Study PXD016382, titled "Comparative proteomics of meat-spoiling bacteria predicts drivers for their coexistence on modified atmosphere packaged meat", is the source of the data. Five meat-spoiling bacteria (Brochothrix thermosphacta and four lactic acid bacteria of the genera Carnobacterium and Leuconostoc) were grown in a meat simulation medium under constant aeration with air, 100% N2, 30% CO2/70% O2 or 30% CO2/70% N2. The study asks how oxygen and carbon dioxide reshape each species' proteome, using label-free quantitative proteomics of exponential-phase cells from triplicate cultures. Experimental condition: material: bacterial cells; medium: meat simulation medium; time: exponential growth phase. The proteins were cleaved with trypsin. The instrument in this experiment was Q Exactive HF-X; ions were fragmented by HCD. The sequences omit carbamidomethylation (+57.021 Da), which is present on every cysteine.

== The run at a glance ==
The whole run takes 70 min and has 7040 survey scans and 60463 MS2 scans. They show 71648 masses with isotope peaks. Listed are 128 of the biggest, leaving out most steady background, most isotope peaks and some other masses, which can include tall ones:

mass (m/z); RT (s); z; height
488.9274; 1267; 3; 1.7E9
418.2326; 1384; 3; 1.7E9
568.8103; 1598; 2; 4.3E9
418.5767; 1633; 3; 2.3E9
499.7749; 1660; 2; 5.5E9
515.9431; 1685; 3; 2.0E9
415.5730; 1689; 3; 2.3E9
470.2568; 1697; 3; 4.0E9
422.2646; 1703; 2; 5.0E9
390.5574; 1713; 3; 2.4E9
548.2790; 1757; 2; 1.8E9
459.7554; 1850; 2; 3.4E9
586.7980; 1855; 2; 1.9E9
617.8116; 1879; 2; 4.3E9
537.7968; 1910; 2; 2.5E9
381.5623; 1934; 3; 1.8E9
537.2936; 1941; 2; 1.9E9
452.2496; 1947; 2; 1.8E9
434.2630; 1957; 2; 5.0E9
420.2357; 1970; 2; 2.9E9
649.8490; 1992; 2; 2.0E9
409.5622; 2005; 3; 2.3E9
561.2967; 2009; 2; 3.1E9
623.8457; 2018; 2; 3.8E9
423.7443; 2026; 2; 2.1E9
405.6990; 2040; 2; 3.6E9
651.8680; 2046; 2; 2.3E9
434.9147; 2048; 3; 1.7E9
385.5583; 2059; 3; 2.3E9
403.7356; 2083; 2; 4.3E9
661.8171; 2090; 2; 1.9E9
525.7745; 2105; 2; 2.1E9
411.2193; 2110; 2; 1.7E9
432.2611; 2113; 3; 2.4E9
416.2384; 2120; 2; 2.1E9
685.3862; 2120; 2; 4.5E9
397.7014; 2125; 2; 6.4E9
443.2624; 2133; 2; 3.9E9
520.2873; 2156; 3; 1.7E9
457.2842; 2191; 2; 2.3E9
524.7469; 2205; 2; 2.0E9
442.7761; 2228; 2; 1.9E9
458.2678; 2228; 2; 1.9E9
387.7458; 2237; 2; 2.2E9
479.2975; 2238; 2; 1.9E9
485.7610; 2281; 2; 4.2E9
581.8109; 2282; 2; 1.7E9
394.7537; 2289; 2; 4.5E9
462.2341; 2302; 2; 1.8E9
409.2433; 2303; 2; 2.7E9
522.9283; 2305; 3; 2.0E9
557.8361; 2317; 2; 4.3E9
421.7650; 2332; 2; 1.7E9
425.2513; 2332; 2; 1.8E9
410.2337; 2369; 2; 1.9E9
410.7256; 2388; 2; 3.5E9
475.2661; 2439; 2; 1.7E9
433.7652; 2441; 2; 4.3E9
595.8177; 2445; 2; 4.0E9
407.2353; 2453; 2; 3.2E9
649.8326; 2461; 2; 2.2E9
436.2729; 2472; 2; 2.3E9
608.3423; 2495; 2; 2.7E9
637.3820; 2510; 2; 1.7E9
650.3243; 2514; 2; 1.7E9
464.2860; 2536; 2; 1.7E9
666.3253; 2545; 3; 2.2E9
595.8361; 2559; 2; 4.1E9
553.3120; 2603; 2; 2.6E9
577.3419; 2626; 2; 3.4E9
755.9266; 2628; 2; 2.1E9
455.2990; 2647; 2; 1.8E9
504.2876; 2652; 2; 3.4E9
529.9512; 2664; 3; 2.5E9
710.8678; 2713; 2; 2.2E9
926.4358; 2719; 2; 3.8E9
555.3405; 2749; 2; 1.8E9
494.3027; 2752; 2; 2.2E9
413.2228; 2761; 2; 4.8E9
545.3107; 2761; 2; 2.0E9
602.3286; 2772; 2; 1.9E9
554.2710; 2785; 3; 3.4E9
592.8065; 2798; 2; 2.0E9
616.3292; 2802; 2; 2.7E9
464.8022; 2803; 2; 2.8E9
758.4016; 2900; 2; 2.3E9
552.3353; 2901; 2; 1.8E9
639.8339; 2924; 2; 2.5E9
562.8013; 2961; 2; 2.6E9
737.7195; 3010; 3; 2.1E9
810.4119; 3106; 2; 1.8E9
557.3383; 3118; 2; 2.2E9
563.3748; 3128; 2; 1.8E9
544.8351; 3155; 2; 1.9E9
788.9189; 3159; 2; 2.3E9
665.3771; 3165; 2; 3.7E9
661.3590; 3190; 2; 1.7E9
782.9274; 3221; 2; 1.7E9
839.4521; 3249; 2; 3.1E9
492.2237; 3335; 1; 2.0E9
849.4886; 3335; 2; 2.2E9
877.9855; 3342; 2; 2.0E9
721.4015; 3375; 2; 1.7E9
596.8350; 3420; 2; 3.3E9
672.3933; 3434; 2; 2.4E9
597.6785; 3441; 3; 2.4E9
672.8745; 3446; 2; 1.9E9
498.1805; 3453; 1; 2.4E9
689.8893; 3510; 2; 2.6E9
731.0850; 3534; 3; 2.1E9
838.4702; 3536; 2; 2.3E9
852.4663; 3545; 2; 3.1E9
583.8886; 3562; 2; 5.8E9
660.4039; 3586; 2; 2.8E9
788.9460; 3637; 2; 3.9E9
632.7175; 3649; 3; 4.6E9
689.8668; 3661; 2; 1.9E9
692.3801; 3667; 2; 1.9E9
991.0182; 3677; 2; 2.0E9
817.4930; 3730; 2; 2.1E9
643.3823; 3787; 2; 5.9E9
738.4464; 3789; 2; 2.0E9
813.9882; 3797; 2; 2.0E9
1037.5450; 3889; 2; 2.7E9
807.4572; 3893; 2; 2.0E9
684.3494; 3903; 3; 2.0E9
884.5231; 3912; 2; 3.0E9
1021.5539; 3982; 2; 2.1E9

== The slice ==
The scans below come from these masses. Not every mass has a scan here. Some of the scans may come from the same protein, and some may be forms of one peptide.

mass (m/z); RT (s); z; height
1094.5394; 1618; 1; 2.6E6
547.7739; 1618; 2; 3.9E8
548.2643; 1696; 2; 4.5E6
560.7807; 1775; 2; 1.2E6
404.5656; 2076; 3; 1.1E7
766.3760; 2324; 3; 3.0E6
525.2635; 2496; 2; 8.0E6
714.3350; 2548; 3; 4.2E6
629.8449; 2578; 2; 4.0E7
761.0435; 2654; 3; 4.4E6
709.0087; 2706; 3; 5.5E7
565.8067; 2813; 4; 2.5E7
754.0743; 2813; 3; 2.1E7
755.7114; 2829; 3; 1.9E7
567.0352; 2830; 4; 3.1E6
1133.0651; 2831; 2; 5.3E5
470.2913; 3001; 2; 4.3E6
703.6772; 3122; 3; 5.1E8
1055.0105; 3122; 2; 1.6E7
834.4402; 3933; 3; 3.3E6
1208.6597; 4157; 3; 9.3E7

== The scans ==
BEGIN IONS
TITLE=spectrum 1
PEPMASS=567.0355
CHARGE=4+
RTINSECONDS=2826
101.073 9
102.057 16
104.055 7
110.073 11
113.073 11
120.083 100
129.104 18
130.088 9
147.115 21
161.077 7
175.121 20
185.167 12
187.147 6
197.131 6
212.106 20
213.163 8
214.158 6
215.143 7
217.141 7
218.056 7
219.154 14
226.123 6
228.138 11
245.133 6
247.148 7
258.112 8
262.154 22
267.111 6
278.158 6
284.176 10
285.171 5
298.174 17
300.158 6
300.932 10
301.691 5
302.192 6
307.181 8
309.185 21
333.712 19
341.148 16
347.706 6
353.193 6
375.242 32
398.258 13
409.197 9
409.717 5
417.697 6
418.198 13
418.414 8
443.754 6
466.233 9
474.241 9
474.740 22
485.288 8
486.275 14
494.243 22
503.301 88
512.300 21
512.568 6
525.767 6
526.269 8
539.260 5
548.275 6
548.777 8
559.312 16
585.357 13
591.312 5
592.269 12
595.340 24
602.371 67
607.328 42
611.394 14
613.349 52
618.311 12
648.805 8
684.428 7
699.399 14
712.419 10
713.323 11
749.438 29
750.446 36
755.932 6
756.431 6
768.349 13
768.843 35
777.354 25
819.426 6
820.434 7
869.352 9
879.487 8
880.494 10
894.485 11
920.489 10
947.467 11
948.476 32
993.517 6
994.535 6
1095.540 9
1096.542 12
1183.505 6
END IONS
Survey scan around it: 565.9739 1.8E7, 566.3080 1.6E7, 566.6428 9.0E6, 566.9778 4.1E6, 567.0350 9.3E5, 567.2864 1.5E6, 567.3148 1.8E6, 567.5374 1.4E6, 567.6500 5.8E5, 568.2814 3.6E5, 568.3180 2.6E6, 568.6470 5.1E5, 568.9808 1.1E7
Peaks accounted for: [(147.115, "y1 +K"), (278.158, "y2 +M"), (409.197, "y3 +M"), (869.352, "y7"), (1183.505, "y10 +ADK"), (592.269, "y10^2"), (648.805, "y11^2 +L"), (713.323, "y12^2 +E"), (777.354, "y13^2 +Q"), (285.171, "b3 +RAG"), (398.258, "b4 +I"), (512.300, "b5 +N"), (613.349, "b6 +T"), (307.181, "b6^2"), (712.419, "b7 +V"), (129.104, "y1-H2O"), (130.088, "y1-NH3"), (768.349, "y13-H2O^2"), (768.843, "y13-NH3^2"), (595.340, "b6-H2O"), (298.174, "b6-H2O^2"), (347.706, "b7-H2O^2"), (585.357, "a6"), (684.428, "a7"), (300.158, "internal LAD"), (101.073, "imm. Q"), (102.057, "imm. E"), (104.055, "imm. M")]
Likeliest peptide: RAGINTVQELADKSEEDMMK - secure, 99%
From: DNA-directed RNA polymerase subunit alpha (rpoA, A0A1D2KUK9)
Looks chimeric with: LNHELPNEFVQLSR, charge 3, m/z 565.97; its peaks: y1 175.121, b2 228.138, y2 262.154, y3 375.242, b4 494.243, y4 503.301, y5 602.371, b5 607.328, y6 749.438, b8 947.467

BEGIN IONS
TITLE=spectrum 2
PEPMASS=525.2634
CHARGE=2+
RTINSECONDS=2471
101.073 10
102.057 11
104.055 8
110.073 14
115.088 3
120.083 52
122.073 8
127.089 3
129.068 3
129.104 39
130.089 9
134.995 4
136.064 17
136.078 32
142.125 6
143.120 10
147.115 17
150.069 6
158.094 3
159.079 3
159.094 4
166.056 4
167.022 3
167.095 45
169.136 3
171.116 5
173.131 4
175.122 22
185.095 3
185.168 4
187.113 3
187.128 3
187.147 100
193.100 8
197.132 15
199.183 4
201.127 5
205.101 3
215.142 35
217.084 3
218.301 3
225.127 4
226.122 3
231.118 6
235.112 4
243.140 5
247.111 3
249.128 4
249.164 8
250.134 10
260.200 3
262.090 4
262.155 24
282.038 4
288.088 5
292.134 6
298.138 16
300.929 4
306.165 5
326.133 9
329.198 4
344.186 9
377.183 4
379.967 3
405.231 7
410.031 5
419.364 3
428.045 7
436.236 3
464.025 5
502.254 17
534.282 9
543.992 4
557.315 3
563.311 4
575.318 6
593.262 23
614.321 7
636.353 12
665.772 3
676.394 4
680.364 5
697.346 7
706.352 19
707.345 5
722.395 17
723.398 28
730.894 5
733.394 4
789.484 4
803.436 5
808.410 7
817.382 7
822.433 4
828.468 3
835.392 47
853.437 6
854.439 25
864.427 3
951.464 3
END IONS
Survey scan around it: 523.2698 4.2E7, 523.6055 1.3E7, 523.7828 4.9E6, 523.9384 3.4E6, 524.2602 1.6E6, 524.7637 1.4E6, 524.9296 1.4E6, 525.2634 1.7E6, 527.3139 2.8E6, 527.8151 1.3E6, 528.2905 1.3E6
Peaks accounted for: [(175.122, "y1 +R"), (262.155, "y2 +S"), (377.183, "y3 +D"), (593.262, "y5 +SE"), (706.352, "y6 +I"), (835.392, "y7 +E"), (215.142, "b2 +TI"), (344.186, "b3 +E"), (158.094, "y1-NH3"), (817.382, "y7-H2O"), (197.132, "b2-H2O"), (187.147, "a2"), (102.057, "imm. E")]
Likeliest peptide: TIEISEDSR - secure, 99%
From: DNA-directed RNA polymerase subunit alpha (rpoA, A0A1D2KUK9)

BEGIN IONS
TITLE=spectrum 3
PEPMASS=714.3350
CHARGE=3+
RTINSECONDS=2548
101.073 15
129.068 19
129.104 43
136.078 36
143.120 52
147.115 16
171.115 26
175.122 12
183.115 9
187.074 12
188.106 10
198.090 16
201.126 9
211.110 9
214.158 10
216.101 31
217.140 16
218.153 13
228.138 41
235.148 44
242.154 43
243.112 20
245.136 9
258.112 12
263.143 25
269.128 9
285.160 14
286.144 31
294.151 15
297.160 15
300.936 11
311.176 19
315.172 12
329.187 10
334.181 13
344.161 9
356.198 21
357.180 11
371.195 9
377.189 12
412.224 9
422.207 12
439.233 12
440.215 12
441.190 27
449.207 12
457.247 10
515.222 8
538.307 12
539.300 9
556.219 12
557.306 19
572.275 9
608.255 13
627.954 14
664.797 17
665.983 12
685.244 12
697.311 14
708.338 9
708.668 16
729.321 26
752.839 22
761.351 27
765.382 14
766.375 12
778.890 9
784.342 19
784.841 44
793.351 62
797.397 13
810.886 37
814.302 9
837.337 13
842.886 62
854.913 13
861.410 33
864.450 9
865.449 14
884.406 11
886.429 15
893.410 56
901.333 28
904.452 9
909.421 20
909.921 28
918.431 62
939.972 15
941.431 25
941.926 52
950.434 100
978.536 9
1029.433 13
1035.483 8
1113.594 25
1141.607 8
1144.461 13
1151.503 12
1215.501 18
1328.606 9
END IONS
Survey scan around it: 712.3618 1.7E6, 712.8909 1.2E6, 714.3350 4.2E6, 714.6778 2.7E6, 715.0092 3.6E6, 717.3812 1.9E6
Peaks accounted for: [(147.115, "y1 +K"), (294.151, "y2 +M(+15.99)"), (441.190, "y3 +M(+15.99)"), (556.219, "y4 +D"), (814.302, "y6 +EE"), (901.333, "y7 +S"), (1029.433, "y8 +K"), (515.222, "y8^2"), (1144.461, "y9 +D"), (1215.501, "y10 +A"), (608.255, "y10^2"), (664.797, "y11^2 +L"), (729.321, "y12^2 +E"), (793.351, "y13^2 +Q"), (842.886, "y14^2 +V"), (893.410, "y15^2 +T"), (950.434, "y16^2 +N"), (1035.483, "y18^2 +GI"), (129.068, "b2 +AG"), (242.154, "b3 +I"), (356.198, "b4 +N"), (457.247, "b5 +T"), (129.104, "y1-H2O"), (377.189, "y3-CH4SO"), (837.337, "y7-CH4SO"), (1151.503, "y10-CH4SO"), (761.351, "y13-CH4SO^2"), (784.342, "y13-H2O^2"), (784.841, "y13-NH3^2"), (810.886, "y14-CH4SO^2"), (861.410, "y15-CH4SO^2"), (884.406, "y15-H2O^2"), (918.431, "y16-CH4SO^2"), (941.431, "y16-H2O^2"), (941.926, "y16-NH3^2"), (439.233, "b5-H2O"), (440.215, "b5-NH3"), (538.307, "b6-H2O"), (101.073, "a2"), (214.158, "a3"), (708.338, "p-H2O^3"), (708.668, "p-NH3^3"), (285.160, "internal GIN"), (297.160, "internal NTV-H2O"), (311.176, "internal INT-H2O"), (315.172, "internal NTV"), (329.187, "internal INT"), (357.180, "internal VQE"), (371.195, "internal QEL")]
Likeliest peptide: AGINTVQELADKSEEDM(+15.99)M(+15.99)K - probable, 90%
From: DNA-directed RNA polymerase subunit alpha (rpoA, A0A1D2KUK9)

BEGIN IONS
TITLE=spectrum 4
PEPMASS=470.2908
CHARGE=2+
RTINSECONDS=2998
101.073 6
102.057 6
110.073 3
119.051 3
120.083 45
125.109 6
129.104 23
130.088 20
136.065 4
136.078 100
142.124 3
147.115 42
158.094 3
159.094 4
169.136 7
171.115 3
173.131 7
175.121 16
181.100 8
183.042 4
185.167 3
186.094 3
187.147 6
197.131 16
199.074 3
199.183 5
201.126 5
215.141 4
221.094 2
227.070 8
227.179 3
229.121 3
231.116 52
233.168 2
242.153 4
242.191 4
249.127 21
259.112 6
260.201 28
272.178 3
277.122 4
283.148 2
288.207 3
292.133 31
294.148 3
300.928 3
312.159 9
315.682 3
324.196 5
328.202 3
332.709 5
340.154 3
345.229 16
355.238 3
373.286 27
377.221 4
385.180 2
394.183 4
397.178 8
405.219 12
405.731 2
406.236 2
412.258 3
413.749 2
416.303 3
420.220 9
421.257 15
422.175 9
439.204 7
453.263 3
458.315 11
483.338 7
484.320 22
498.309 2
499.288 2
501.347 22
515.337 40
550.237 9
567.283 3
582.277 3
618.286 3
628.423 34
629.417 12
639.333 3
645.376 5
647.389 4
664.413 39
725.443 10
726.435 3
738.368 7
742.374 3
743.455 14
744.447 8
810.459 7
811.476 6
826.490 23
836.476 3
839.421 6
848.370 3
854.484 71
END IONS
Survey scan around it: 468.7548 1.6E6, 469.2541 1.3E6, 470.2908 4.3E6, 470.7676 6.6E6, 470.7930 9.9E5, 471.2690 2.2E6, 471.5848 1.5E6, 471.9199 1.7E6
Peaks accounted for: [(175.121, "y1 +R"), (288.207, "y2 +L"), (345.229, "y3 +G"), (458.315, "y4 +L"), (515.337, "y5 +G"), (628.423, "y6 +L"), (743.455, "y7 +D"), (826.490, "y8 +T(-18.01)"), (413.749, "y8^2"), (197.131, "b2 +LT(-18.01)"), (312.159, "b3 +D"), (158.094, "y1-NH3"), (328.202, "y3-NH3"), (498.309, "y5-NH3"), (725.443, "y7-H2O"), (294.148, "b3-H2O"), (169.136, "a2")]
Likeliest peptide: LT(-18.01)DLGLGLR - probable, 85%; or LTD(-18.01)LGLGLR - outside chance, 5%
The peaks do not settle the modification site.
From: DNA-directed RNA polymerase subunit alpha (rpoA, A0A1D2KUK9)

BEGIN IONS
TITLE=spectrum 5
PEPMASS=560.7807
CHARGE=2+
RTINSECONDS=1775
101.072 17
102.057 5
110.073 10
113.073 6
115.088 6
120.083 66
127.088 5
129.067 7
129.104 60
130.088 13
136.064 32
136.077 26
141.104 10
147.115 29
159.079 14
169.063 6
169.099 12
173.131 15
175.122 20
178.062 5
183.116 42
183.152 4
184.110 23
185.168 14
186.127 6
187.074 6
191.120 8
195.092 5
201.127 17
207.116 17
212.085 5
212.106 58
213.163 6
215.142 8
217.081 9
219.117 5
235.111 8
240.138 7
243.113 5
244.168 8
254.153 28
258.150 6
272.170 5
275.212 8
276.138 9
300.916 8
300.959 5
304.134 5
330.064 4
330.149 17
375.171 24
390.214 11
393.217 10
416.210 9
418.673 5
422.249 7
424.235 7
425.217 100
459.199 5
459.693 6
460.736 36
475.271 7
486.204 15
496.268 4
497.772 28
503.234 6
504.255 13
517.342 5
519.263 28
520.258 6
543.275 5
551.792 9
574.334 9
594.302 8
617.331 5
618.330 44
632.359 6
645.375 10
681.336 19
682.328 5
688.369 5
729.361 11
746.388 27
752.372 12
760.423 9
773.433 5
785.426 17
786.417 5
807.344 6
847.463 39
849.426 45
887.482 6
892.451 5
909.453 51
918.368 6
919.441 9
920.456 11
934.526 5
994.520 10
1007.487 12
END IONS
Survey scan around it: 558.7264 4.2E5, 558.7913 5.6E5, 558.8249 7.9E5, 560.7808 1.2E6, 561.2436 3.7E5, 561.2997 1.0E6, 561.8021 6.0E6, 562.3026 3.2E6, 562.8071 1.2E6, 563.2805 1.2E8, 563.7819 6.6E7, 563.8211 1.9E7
Peaks accounted for: [(175.122, "y1 +R"), (390.214, "y3 +NT"), (519.263, "y4 +E"), (618.330, "y5 +V"), (746.388, "y6 +Q"), (909.453, "y7 +Y"), (212.106, "b2 +(+26.02)-AN"), (375.171, "b3 +Y"), (503.234, "b4 +Q"), (729.361, "y6-NH3"), (486.204, "b4-NH3"), (184.110, "a2"), (101.072, "imm. Q"), (102.057, "imm. E"), (136.077, "imm. Y")]
Likeliest peptide: (+26.02)-ANYQVENTR - favoured, 80%
From: DNA-directed RNA polymerase subunit alpha (rpoA, A0A1D2KUK9), if the peptide is right

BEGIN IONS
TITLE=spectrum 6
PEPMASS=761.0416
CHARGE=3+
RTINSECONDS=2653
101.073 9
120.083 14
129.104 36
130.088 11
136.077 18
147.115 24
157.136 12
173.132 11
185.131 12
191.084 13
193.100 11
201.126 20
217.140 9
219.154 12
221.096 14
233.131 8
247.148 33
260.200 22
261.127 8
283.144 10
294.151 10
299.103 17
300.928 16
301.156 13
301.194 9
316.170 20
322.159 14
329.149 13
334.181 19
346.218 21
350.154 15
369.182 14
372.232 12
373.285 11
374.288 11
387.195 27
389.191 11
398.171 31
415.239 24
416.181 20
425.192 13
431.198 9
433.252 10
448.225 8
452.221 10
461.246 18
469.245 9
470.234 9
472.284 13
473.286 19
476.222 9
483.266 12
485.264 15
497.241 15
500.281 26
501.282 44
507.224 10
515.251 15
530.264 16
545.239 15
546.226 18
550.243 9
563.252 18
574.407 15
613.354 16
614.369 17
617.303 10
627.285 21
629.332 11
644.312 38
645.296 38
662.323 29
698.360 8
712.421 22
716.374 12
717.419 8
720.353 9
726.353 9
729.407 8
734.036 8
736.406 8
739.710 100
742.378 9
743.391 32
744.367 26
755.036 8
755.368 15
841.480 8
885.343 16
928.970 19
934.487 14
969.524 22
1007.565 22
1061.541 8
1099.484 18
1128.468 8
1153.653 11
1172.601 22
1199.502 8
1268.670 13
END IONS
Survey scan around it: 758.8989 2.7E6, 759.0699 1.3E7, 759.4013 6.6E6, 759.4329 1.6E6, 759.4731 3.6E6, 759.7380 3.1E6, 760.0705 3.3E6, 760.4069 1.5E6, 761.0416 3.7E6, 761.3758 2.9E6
Compared with scan 1, this peptide measures about 15.99 Da heavier. Recurring here: scan 1's b6, b7 and y1. Moved by the same mass: that scan's y2 to 294.151, y3 to 425.192, y7 to 885.343, y10 to 1199.502.
Peaks accounted for: [(147.115, "y1 +K"), (294.151, "y2 +M(+15.99)"), (425.192, "y3 +M"), (885.343, "y7"), (507.224, "y8^2 +K"), (1128.468, "y9 +D"), (1199.502, "y10 +A"), (613.354, "b6"), (712.421, "b7 +V"), (969.524, "b9 +QE"), (485.264, "b9^2"), (1153.653, "b11 +LA"), (1268.670, "b12 +D"), (928.970, "b17^2"), (129.104, "y1-H2O"), (130.088, "y1-NH3"), (476.222, "y4-CH4SO"), (739.710, "p-CH4SO^3"), (755.036, "p-H2O^3"), (755.368, "p-NH3^3"), (101.073, "imm. Q")]
Likeliest peptide: RAGINTVQELADKSEEDMM(+15.99)K - favoured, 80%; or RAGINTVQELADKSEEDM(+15.99)MK - outside chance, 10%
The peaks do not settle the modification site.
From: DNA-directed RNA polymerase subunit alpha (rpoA, A0A1D2KUK9)

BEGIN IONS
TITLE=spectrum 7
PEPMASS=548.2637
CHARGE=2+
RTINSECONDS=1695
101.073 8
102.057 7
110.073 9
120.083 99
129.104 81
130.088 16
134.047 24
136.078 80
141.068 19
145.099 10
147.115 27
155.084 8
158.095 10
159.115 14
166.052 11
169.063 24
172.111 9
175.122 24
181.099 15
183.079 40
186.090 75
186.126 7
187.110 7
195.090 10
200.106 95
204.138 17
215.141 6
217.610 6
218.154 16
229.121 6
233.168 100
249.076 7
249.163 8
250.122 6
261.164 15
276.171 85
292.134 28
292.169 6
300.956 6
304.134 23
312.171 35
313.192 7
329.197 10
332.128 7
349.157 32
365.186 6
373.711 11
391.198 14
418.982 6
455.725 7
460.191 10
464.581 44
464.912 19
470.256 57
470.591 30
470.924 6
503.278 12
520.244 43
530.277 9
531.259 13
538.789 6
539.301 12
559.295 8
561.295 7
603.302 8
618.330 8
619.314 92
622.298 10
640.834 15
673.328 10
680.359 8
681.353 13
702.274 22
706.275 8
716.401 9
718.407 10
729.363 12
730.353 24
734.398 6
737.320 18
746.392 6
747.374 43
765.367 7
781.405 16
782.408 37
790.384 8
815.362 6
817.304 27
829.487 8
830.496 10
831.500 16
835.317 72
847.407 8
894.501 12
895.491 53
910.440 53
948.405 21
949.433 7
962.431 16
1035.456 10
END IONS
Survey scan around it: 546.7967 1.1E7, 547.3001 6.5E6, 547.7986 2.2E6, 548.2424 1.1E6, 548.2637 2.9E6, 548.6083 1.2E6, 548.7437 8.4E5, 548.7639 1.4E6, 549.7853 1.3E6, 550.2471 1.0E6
Peaks accounted for: [(175.122, "y1 +R"), (276.171, "y2 +T"), (391.198, "y3 +N(+0.98)"), (520.244, "y4 +E"), (619.314, "y5 +V"), (747.374, "y6 +Q"), (910.440, "y7 +Y"), (455.725, "y7^2"), (186.090, "b2 +AN"), (349.157, "b3 +Y"), (729.363, "y6-H2O"), (730.353, "y6-NH3"), (365.186, "y6-H2O^2"), (169.063, "b2-NH3"), (332.128, "b3-NH3"), (460.191, "b4-NH3"), (158.095, "a2"), (101.073, "imm. Q"), (102.057, "imm. E"), (136.078, "imm. Y")]
Likeliest peptide: ANYQVEN(+0.98)TR - secure, 99%
From: DNA-directed RNA polymerase subunit alpha (rpoA, A0A1D2KUK9)

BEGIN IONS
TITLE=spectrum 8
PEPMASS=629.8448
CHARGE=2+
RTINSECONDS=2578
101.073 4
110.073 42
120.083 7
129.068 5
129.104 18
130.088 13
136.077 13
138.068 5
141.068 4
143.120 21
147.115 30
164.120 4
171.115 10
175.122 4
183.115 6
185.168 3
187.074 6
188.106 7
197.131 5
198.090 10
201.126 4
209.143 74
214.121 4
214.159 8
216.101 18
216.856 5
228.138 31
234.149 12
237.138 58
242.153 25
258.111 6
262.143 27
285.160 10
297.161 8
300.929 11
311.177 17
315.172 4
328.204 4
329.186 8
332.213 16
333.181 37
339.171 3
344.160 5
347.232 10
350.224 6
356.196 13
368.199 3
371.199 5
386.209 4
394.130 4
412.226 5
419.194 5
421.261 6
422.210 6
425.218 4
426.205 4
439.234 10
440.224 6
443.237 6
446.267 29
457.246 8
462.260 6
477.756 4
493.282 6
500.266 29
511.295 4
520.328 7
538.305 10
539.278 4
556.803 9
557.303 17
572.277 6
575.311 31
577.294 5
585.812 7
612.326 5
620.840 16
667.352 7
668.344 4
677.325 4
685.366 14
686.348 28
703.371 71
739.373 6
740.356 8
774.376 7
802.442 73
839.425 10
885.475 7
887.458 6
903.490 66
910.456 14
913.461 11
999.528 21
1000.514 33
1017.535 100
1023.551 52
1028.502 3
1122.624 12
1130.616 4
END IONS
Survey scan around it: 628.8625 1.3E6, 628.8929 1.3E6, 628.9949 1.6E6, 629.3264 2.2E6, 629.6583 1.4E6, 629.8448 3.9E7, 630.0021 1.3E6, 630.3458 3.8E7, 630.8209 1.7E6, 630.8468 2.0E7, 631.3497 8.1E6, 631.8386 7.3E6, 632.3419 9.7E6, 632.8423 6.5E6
Compared with scan 3, this peptide measures about 882.31 Da lighter. Recurring here: that scan's b2, b3, b4, b5 and y1.
Peaks accounted for: [(147.115, "y1 +K"), (262.143, "y2 +D"), (333.181, "y3 +A"), (446.267, "y4 +L"), (575.311, "y5 +E"), (703.371, "y6 +Q"), (802.442, "y7 +V"), (903.490, "y8 +T"), (1017.535, "y9 +N"), (1130.616, "y10 +I"), (129.068, "b2 +AG"), (242.153, "b3 +I"), (356.196, "b4 +N"), (457.246, "b5 +T"), (129.104, "y1-H2O"), (130.088, "y1-NH3"), (315.172, "y3-H2O"), (557.303, "y5-H2O"), (685.366, "y6-H2O"), (686.348, "y6-NH3"), (885.475, "y8-H2O"), (999.528, "y9-H2O"), (1000.514, "y9-NH3"), (500.266, "y9-H2O^2"), (556.803, "y10-H2O^2"), (585.812, "y11-NH3^2"), (339.171, "b4-NH3"), (439.234, "b5-H2O"), (440.224, "b5-NH3"), (538.305, "b6-H2O"), (667.352, "b7-NH3"), (101.073, "a2"), (214.159, "a3"), (328.204, "a4"), (620.840, "p-H2O^2"), (143.120, "internal GI-CO"), (171.115, "internal GI"), (183.115, "internal TV-H2O"), (187.074, "internal AD"), (188.106, "internal NT-CO"), (198.090, "internal NT-H2O"), (201.126, "internal TV"), (216.101, "internal NT"), (228.138, "internal IN"), (258.111, "internal QE"), (285.160, "internal GIN"), (311.177, "internal INT-H2O"), (329.186, "internal INT"), (371.199, "internal QEL"), (386.209, "internal GINT")]
Likeliest peptide: AGINTVQELADK - secure, 99%
From: DNA-directed RNA polymerase subunit alpha (rpoA, A0A1D2KUK9)
Looks chimeric with: HVLAVYDDLSK, charge 2, m/z 630.34; its peaks: y2 234.149, b2 237.138, y3 347.232, b3 350.224, b4 421.261, y4 462.260, b5 520.328, y5 577.294, y6 740.356, y7 839.425, y9 1023.551, y10 1122.624

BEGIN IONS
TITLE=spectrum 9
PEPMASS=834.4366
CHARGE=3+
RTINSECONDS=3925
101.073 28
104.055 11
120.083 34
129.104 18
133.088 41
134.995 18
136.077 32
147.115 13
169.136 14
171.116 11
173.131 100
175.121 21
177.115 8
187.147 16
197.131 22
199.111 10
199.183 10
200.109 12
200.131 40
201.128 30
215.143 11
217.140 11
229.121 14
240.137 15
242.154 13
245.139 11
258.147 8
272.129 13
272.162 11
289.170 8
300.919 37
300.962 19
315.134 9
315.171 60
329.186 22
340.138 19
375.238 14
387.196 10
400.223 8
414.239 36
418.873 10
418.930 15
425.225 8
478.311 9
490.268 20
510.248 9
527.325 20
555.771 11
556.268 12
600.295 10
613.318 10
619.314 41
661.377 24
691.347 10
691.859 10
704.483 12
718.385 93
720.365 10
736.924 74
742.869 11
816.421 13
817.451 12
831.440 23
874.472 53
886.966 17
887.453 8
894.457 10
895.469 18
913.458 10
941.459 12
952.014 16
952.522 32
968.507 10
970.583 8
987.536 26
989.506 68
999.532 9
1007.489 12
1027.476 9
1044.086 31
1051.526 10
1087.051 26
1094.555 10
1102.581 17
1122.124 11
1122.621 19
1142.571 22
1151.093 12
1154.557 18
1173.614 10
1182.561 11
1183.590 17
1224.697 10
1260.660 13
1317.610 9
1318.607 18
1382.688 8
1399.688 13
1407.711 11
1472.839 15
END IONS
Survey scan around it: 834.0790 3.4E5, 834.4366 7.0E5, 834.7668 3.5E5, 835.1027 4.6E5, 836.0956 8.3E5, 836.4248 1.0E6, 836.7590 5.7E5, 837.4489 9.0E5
Peaks accounted for: [(175.121, "y1 +R"), (375.238, "y3 +VT"), (490.268, "y4 +D"), (619.314, "y5 +E"), (718.385, "y6 +V"), (817.451, "y7 +V"), (874.472, "y8 +G"), (989.506, "y9 +D"), (1102.581, "y10 +I"), (1173.614, "y11 +A"), (1260.660, "y12 +S"), (1407.711, "y13 +F"), (1051.526, "y19^2"), (1087.051, "y20^2 +A"), (1151.093, "y21^2 +Q"), (201.128, "b2 +SI"), (329.186, "b3 +Q"), (400.223, "b4 +A"), (1094.555, "b10"), (1399.688, "b13 +FSA"), (1142.571, "y21-NH3^2"), (1382.688, "b13-NH3"), (691.347, "b13-H2O^2"), (173.131, "a2"), (272.129, "internal DGV"), (272.162, "internal SAI"), (315.134, "internal QAD"), (101.073, "imm. Q"), (120.083, "imm. F")]
Likeliest peptide: SIQADTVLHEFSAIDGVVEDVTR - secure, 99%
From: DNA-directed RNA polymerase subunit alpha (rpoA, A0A1D2KUK9)

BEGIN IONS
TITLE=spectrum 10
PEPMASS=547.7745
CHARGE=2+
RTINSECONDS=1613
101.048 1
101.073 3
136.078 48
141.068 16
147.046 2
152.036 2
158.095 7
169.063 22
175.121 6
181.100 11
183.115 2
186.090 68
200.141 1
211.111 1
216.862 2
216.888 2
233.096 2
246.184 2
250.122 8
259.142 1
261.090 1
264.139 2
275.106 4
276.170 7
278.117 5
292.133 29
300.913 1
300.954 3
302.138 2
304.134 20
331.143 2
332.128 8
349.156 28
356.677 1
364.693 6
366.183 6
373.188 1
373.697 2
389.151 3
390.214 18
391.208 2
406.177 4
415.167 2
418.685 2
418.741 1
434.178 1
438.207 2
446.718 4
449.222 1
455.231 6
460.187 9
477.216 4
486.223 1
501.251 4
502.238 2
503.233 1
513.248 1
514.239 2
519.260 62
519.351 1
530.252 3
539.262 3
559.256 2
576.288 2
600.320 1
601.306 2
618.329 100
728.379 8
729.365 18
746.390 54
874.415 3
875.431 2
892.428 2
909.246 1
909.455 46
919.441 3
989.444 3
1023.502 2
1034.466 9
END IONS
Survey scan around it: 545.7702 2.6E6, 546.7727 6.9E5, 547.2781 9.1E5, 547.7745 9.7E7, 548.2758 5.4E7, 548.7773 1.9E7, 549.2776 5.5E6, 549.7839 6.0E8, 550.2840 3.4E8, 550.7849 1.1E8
Against scan 7, this peptide measures about 0.98 Da lighter. Shared peaks include scan 7's b2, b3, y1 and y2. Shifted by that mass: scan 7's y3 to 390.214, y4 to 519.260, y5 to 618.329, y6 to 746.390, y7 to 909.455.
Peaks accounted for: [(175.121, "y1 +R"), (276.170, "y2 +T"), (390.214, "y3 +N"), (519.260, "y4 +E"), (618.329, "y5 +V"), (746.390, "y6 +Q"), (373.697, "y6^2"), (909.455, "y7 +Y"), (455.231, "y7^2"), (1023.502, "y8 +N"), (186.090, "b2 +AN"), (349.156, "b3 +Y"), (477.216, "b4 +Q"), (576.288, "b5 +V"), (259.142, "y2-NH3"), (373.188, "y3-NH3"), (501.251, "y4-H2O"), (502.238, "y4-NH3"), (600.320, "y5-H2O"), (601.306, "y5-NH3"), (728.379, "y6-H2O"), (729.365, "y6-NH3"), (364.693, "y6-H2O^2"), (892.428, "y7-NH3"), (446.718, "y7-NH3^2"), (169.063, "b2-NH3"), (331.143, "b3-H2O"), (332.128, "b3-NH3"), (460.187, "b4-NH3"), (559.256, "b5-NH3"), (158.095, "a2"), (449.222, "a4"), (539.262, "p-NH3^2"), (250.122, "internal NY-CO"), (264.139, "internal YQ-CO"), (278.117, "internal NY"), (292.133, "internal YQ"), (406.177, "internal NYQ"), (101.073, "imm. Q"), (136.078, "imm. Y")]
Likeliest peptide: ANYQVENTR - secure, 99%
From: DNA-directed RNA polymerase subunit alpha (rpoA, A0A1D2KUK9)

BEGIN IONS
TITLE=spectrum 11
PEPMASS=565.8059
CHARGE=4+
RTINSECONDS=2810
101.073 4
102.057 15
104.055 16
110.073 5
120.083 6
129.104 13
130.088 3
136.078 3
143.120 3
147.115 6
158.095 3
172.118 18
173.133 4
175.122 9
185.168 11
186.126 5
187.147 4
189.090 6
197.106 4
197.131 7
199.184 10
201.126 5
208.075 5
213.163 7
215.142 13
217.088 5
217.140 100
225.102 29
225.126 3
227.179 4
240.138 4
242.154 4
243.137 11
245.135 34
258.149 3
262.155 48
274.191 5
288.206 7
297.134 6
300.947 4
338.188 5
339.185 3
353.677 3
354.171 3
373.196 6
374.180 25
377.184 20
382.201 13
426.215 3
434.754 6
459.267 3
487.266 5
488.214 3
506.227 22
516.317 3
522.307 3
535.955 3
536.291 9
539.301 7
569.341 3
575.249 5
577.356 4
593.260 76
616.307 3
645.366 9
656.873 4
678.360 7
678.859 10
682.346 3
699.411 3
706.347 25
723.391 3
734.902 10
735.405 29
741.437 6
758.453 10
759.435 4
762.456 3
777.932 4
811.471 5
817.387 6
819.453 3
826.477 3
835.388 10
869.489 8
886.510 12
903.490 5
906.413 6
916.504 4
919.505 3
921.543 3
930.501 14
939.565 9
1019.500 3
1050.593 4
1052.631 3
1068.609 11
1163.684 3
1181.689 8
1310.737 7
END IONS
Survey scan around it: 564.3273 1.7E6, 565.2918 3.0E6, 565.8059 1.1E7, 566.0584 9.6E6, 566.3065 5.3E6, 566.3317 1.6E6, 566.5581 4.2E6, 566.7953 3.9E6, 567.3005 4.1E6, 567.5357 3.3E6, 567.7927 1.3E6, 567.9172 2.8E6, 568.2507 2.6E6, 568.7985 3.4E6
Against scan 2, the neutral mass is about 1210.68 Da heavier. The peaks in common include that scan's y1, y2, y3, y5, y6 and y7.
Peaks accounted for: [(175.122, "y1 +R"), (262.155, "y2 +S"), (377.184, "y3 +D"), (506.227, "y4 +E"), (593.260, "y5 +S"), (297.134, "y5^2"), (706.347, "y6 +I"), (353.677, "y6^2"), (835.388, "y7 +E"), (245.135, "b2 +MI"), (374.180, "b3 +E"), (487.266, "b4 +I"), (616.307, "b5 +E"), (656.873, "b11^2"), (777.932, "b13^2 +IE"), (158.095, "y1-NH3"), (488.214, "y4-H2O"), (575.249, "y5-H2O"), (817.387, "y7-H2O"), (869.489, "b15-NH3^2"), (217.140, "a2"), (459.267, "a4"), (173.133, "internal IS-CO"), (187.147, "internal TI-CO"), (197.131, "internal TI-H2O"), (201.126, "internal IS"), (215.142, "internal TI"), (225.126, "internal IE-H2O"), (240.138, "internal EK-H2O"), (243.137, "internal IE"), (258.149, "internal EK"), (569.341, "internal PKIET"), (102.057, "imm. E"), (104.055, "imm. M")]
Likeliest peptide: MIEIEKPKIETIEISEDSR - secure, 99%
From: DNA-directed RNA polymerase subunit alpha (rpoA, A0A1D2KUK9)

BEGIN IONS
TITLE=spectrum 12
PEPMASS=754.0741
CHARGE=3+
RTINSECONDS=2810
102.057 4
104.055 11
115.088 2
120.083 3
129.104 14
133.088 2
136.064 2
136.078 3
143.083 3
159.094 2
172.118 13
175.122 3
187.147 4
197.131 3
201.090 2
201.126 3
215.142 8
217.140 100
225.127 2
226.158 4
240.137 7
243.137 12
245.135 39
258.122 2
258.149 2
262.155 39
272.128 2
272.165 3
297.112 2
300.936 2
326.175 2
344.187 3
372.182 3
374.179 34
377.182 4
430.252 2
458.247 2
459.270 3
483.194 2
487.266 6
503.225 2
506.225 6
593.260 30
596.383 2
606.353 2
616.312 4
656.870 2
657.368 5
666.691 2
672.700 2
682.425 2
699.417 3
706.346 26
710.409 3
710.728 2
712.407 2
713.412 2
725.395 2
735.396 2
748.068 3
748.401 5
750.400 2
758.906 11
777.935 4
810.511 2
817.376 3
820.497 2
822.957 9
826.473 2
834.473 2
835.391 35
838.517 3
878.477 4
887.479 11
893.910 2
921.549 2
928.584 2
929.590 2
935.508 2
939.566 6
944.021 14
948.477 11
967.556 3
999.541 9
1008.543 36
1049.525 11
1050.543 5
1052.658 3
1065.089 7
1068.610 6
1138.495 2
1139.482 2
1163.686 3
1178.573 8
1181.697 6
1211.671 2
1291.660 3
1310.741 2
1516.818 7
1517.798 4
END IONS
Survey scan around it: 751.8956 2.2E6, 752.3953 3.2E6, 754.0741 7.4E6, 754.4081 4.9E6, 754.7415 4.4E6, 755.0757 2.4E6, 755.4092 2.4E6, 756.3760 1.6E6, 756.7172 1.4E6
The same neutral mass as scan 11, in a different charge state and at about the same time. Shared peaks include scan 11's b13^2, y1, y2, y3, y4, y5, y6 and y7.
Peaks accounted for: [(175.122, "y1 +R"), (262.155, "y2 +S"), (377.182, "y3 +D"), (506.225, "y4 +E"), (593.260, "y5 +S"), (706.346, "y6 +I"), (835.391, "y7 +E"), (948.477, "y8 +I"), (1049.525, "y9 +T"), (1178.573, "y10 +E"), (1291.660, "y11 +I"), (1516.818, "y13 +PK"), (758.906, "y13^2"), (822.957, "y14^2 +K"), (887.479, "y15^2 +E"), (944.021, "y16^2 +I"), (1008.543, "y17^2 +E"), (672.700, "y17^3"), (1065.089, "y18^2 +I"), (245.135, "b2 +MI"), (374.179, "b3 +E"), (487.266, "b4 +I"), (616.312, "b5 +E"), (606.353, "b10^2"), (656.870, "b11^2 +T"), (713.412, "b12^2 +I"), (777.935, "b13^2 +E"), (834.473, "b14^2 +I"), (817.376, "y7-H2O"), (750.400, "y13-NH3^2"), (878.477, "y15-H2O^2"), (935.508, "y16-NH3^2"), (999.541, "y17-H2O^2"), (217.140, "a2"), (459.270, "a4"), (748.068, "p-H2O^3"), (748.401, "p-NH3^3"), (187.147, "internal TI-CO"), (197.131, "internal TI-H2O"), (201.126, "internal IS"), (215.142, "internal TI"), (225.127, "internal IE-H2O"), (226.158, "internal KP"), (240.137, "internal EK-H2O"), (243.137, "internal IE"), (258.149, "internal EK"), (326.175, "internal IET-H2O"), (344.187, "internal IET"), (372.182, "internal EIE"), (682.425, "internal PKIETI"), (102.057, "imm. E"), (104.055, "imm. M")]
Likeliest peptide: MIEIEKPKIETIEISEDSR - secure, 99%
From: DNA-directed RNA polymerase subunit alpha (rpoA, A0A1D2KUK9)

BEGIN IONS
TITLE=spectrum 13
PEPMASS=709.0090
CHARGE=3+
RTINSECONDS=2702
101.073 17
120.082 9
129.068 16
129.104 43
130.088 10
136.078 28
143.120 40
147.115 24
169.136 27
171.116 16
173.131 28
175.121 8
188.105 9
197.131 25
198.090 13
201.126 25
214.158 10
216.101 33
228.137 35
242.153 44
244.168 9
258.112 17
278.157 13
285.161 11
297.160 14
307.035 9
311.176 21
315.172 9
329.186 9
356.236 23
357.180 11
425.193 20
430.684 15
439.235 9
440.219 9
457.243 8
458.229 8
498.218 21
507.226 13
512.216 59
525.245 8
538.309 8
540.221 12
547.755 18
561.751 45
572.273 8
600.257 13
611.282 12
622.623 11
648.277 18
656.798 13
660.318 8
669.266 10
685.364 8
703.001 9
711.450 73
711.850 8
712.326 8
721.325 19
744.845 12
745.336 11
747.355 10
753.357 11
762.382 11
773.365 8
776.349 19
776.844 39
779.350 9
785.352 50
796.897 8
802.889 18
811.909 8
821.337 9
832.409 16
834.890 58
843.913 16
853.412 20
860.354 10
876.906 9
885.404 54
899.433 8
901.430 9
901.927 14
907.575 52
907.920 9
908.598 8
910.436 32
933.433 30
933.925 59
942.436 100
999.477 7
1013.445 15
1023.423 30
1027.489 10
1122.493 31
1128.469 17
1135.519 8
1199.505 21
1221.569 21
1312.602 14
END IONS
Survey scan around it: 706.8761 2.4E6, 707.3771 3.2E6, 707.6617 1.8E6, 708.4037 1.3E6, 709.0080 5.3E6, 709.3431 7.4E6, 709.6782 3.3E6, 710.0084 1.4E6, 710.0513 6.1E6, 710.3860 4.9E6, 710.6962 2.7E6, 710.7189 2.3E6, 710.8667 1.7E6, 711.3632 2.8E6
Relative to scan 3, this peptide measures about 15.98 Da lighter. The peaks in common include that scan's b2, b3, b5 and y1. Shifted by that mass, divided by the ion's charge: scan 3's y8 to 1013.445, y8^2 to 507.226, y9 to 1128.469, y10 to 1199.505, y10^2 to 600.257.
Peaks accounted for: [(147.115, "y1 +K"), (278.157, "y2 +M"), (425.193, "y3 +M(+15.99)"), (540.221, "y4 +D"), (669.266, "y5 +E"), (1013.445, "y8 +KSE"), (507.226, "y8^2"), (1128.469, "y9 +D"), (1199.505, "y10 +A"), (600.257, "y10^2"), (1312.602, "y11 +L"), (656.798, "y11^2"), (721.325, "y12^2 +E"), (785.352, "y13^2 +Q"), (834.890, "y14^2 +V"), (885.404, "y15^2 +T"), (942.436, "y16^2 +N"), (1027.489, "y18^2 +GI"), (129.068, "b2 +AG"), (242.153, "b3 +I"), (457.243, "b5 +NT"), (129.104, "y1-H2O"), (130.088, "y1-NH3"), (498.218, "y8-H2O^2"), (712.326, "y12-H2O^2"), (753.357, "y13-CH4SO^2"), (776.349, "y13-H2O^2"), (776.844, "y13-NH3^2"), (802.889, "y14-CH4SO^2"), (853.412, "y15-CH4SO^2"), (876.906, "y15-NH3^2"), (910.436, "y16-CH4SO^2"), (933.433, "y16-H2O^2"), (933.925, "y16-NH3^2"), (439.235, "b5-H2O"), (440.219, "b5-NH3"), (538.309, "b6-H2O"), (101.073, "a2"), (214.158, "a3"), (703.001, "p-H2O^3"), (143.120, "internal GI-CO"), (171.116, "internal GI"), (173.131, "internal TV-CO"), (188.105, "internal NT-CO"), (198.090, "internal NT-H2O"), (201.126, "internal TV"), (216.101, "internal NT"), (228.137, "internal IN"), (258.112, "internal QE"), (285.161, "internal GIN"), (297.160, "internal NTV-H2O"), (311.176, "internal INT-H2O"), (315.172, "internal NTV"), (329.186, "internal INT"), (357.180, "internal VQE"), (458.229, "internal TVQE")]
Likeliest peptide: AGINTVQELADKSEEDM(+15.99)MK - probable, 95%; or AGINTVQELADKSEEDMM(+15.99)K - outside chance, 5%
The peaks do not settle the modification site.
From: DNA-directed RNA polymerase subunit alpha (rpoA, A0A1D2KUK9)

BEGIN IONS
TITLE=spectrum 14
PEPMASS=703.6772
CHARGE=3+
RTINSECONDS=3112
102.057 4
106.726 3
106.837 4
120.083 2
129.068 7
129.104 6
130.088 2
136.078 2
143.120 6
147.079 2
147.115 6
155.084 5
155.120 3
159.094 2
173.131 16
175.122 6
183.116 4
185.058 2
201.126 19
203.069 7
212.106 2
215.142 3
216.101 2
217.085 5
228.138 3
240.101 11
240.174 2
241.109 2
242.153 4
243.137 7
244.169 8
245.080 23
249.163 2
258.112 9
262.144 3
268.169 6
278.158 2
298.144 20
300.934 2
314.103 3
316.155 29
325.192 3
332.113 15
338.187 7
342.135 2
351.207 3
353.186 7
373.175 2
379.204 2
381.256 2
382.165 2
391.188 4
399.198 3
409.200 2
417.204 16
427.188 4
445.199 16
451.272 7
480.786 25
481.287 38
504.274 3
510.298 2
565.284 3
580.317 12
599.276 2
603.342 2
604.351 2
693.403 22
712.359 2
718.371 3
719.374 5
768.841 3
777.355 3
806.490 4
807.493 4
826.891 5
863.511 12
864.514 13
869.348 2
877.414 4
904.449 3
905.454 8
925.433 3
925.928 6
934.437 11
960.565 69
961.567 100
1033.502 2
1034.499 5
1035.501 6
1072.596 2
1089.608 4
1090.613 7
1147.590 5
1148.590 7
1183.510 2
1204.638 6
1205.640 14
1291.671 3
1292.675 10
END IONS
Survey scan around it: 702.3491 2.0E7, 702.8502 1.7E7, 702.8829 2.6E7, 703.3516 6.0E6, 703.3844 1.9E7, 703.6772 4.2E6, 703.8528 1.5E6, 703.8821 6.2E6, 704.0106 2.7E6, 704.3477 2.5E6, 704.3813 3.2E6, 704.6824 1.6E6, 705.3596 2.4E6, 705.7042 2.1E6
Compared with scan 13, this peptide measures about 16.00 Da lighter. Shared peaks include that scan's b2, b3, y1 and y2. Moved by the same mass, divided by the ion's charge: that scan's y3 to 409.200, y10 to 1183.510, y13^2 to 777.355, y14^2 to 826.891, y15^2 to 877.414.
Peaks accounted for: [(147.115, "y1 +K"), (278.158, "y2 +M"), (409.200, "y3 +M"), (869.348, "y7"), (1183.510, "y10 +ADK"), (777.355, "y13^2 +QEL"), (826.891, "y14^2 +V"), (877.414, "y15^2 +T"), (934.437, "y16^2 +N"), (129.068, "b2 +AG"), (242.153, "b3 +I"), (129.104, "y1-H2O"), (130.088, "y1-NH3"), (391.188, "y3-H2O"), (768.841, "y13-NH3^2"), (925.433, "y16-H2O^2"), (925.928, "y16-NH3^2"), (338.187, "b4-H2O"), (102.057, "imm. E")]
Likeliest peptide: AGINTVQELADKSEEDMMK - probable, 90%
From: DNA-directed RNA polymerase subunit alpha (rpoA, A0A1D2KUK9)

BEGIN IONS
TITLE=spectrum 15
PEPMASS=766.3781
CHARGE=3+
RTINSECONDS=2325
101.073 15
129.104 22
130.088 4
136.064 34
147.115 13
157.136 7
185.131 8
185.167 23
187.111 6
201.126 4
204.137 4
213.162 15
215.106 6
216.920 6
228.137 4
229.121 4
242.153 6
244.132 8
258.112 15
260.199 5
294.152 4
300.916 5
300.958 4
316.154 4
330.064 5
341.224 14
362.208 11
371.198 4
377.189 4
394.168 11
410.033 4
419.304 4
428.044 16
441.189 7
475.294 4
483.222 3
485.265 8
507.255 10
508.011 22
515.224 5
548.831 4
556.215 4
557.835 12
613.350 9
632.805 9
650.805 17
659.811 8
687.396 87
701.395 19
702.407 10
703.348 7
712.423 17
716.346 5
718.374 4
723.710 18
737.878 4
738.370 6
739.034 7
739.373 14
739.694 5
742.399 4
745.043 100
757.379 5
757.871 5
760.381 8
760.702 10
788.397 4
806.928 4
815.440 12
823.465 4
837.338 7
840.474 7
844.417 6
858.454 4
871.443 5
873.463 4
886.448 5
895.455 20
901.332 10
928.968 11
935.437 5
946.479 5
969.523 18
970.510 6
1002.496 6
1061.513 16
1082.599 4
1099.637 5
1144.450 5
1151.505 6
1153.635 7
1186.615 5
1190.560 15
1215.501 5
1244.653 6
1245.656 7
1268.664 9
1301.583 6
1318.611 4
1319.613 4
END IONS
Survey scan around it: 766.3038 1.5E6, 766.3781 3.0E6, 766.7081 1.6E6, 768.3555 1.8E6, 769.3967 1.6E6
Against scan 1, the neutral mass is about 32.00 Da heavier. Shared peaks include that scan's b6, b7 and y1. Moved by the same mass: that scan's y3 to 441.189, y7 to 901.332, y10 to 1215.501.
Peaks accounted for: [(147.115, "y1 +K"), (294.152, "y2 +M(+15.99)"), (441.189, "y3 +M(+15.99)"), (556.215, "y4 +D"), (901.332, "y7 +SEE"), (515.224, "y8^2 +K"), (1144.450, "y9 +D"), (1215.501, "y10 +A"), (613.350, "b6"), (712.423, "b7 +V"), (840.474, "b8 +Q"), (969.523, "b9 +E"), (485.265, "b9^2"), (1082.599, "b10 +L"), (1153.635, "b11 +A"), (1268.664, "b12 +D"), (742.399, "b14^2 +KS"), (806.928, "b15^2 +E"), (871.443, "b16^2 +E"), (928.968, "b17^2 +D"), (1002.496, "b18^2 +M(+15.99)"), (129.104, "y1-H2O"), (130.088, "y1-NH3"), (377.189, "y3-CH4SO"), (837.338, "y7-CH4SO"), (483.222, "y8-CH4SO^2"), (1151.505, "y10-CH4SO"), (823.465, "b8-NH3"), (745.043, "p-CH4SO^3"), (760.381, "p-H2O^3"), (760.702, "p-NH3^3"), (101.073, "imm. Q")]
Likeliest peptide: RAGINTVQELADKSEEDM(+15.99)M(+15.99)K - secure, 99%
From: DNA-directed RNA polymerase subunit alpha (rpoA, A0A1D2KUK9)
Looks chimeric with: VLQENMNPELSQK, charge 2, m/z 765.40; its peaks: b2 213.162, b3 341.224, y3 362.208, y4 475.294, y6 701.395, y7 815.440, y8 946.479

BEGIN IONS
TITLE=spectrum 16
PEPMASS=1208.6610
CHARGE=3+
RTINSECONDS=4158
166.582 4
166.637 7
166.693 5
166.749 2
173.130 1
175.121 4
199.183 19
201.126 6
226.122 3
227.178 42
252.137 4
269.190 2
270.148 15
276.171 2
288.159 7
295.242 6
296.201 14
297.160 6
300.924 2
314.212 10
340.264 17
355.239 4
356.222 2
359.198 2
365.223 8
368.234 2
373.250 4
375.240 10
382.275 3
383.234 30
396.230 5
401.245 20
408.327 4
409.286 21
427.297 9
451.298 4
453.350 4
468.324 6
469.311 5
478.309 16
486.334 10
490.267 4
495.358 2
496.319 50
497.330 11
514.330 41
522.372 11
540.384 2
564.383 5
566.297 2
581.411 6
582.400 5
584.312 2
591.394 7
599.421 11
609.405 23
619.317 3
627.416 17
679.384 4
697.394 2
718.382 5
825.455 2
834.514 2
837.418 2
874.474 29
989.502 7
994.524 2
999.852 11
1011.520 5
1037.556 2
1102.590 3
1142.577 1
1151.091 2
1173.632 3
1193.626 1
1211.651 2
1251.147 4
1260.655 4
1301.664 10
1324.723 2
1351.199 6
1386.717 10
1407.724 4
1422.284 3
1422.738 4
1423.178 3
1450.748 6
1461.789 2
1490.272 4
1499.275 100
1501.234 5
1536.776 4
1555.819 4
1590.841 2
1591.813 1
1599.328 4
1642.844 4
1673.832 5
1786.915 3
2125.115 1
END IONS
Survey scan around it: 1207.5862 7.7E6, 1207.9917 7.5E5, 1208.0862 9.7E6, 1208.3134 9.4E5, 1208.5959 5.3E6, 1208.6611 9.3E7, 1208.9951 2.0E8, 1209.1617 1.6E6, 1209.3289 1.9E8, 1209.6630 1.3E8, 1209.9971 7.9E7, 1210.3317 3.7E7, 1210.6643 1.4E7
Against scan 9, this peptide measures about 1122.67 Da heavier. The peaks in common include that scan's y6, y8, y9, y10, y11, y12, y13 and y21^2.
Peaks accounted for: [(175.121, "y1 +R"), (276.171, "y2 +T"), (375.240, "y3 +V"), (490.267, "y4 +D"), (619.317, "y5 +E"), (718.382, "y6 +V"), (874.474, "y8 +GV"), (989.502, "y9 +D"), (1102.590, "y10 +I"), (1173.632, "y11 +A"), (1260.655, "y12 +S"), (1407.724, "y13 +F"), (1536.776, "y14 +E"), (1673.832, "y15 +H"), (837.418, "y15^2"), (1786.915, "y16 +L"), (1151.091, "y21^2"), (1251.147, "y23^2 +SI"), (1301.664, "y24^2 +T"), (1351.199, "y25^2 +V"), (1386.717, "y26^2 +A"), (1450.748, "y28^2 +GA"), (1499.275, "y29^2 +P"), (1555.819, "y30^2 +L"), (1599.328, "y31^2 +S"), (1642.844, "y32^2 +S"), (227.178, "b2 +IL"), (340.264, "b3 +L"), (427.297, "b4 +S"), (514.330, "b5 +S"), (627.416, "b6 +L"), (1142.577, "y21-NH3^2"), (1490.272, "y29-H2O^2"), (1590.841, "y31-NH3^2"), (409.286, "b4-H2O"), (496.319, "b5-H2O"), (609.405, "b6-H2O"), (834.514, "b9-H2O"), (199.183, "a2"), (486.334, "a5"), (599.421, "a6"), (173.130, "internal LS-CO"), (201.126, "internal LS"), (226.122, "internal PGA"), (270.148, "internal LSS-H2O"), (288.159, "internal LSS"), (296.201, "internal LLS-H2O"), (297.160, "internal PGAA"), (314.212, "internal LLS"), (359.198, "internal AVTS"), (396.230, "internal PGAAV"), (401.245, "internal LLSS")]
Likeliest peptide: ILLSSLPGAAVTSIQADTVLHEFSAIDGVVEDVTR - secure, 99%
From: DNA-directed RNA polymerase subunit alpha (rpoA, A0A1D2KUK9)

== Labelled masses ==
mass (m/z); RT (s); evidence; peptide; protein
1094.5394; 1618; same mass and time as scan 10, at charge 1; ANYQVENTR; rpoA
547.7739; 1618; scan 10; ANYQVENTR; rpoA
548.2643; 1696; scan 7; ANYQVEN(+0.98)TR; rpoA
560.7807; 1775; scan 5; (+26.02)-ANYQVENTR (uncertain); rpoA, if the peptide is right
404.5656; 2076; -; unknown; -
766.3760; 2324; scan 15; RAGINTVQELADKSEEDM(+15.99)M(+15.99)K; rpoA
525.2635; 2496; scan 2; TIEISEDSR; rpoA
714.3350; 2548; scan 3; AGINTVQELADKSEEDM(+15.99)M(+15.99)K; rpoA
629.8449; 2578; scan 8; AGINTVQELADK; rpoA
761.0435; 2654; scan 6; RAGINTVQELADKSEEDMM(+15.99)K (site uncertain); rpoA
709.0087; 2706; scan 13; AGINTVQELADKSEEDM(+15.99)MK (site uncertain); rpoA
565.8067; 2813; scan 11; MIEIEKPKIETIEISEDSR; rpoA
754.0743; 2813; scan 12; MIEIEKPKIETIEISEDSR; rpoA
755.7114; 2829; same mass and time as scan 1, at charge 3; RAGINTVQELADKSEEDMMK; rpoA
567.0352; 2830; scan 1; RAGINTVQELADKSEEDMMK; rpoA
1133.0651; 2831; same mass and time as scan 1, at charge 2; RAGINTVQELADKSEEDMMK; rpoA
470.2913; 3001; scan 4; LT(-18.01)DLGLGLR (site uncertain); rpoA
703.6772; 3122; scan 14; AGINTVQELADKSEEDMMK; rpoA
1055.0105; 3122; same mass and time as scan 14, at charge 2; AGINTVQELADKSEEDMMK; rpoA
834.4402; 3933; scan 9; SIQADTVLHEFSAIDGVVEDVTR; rpoA
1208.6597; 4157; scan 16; ILLSSLPGAAVTSIQADTVLHEFSAIDGVVEDVTR; rpoA

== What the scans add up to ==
- Scans 1, 2, 3, 4, 6, 7, 8, 9, 10, 11, 12, 13, 14, 15 and 16: 9 peptides of DNA-directed RNA polymerase subunit alpha (rpoA, A0A1D2KUK9). These scans cover residues 1-19, 43-77, 176-184, 268-287 and 303-311 of its 314 residues. Scan 5 may belong here too.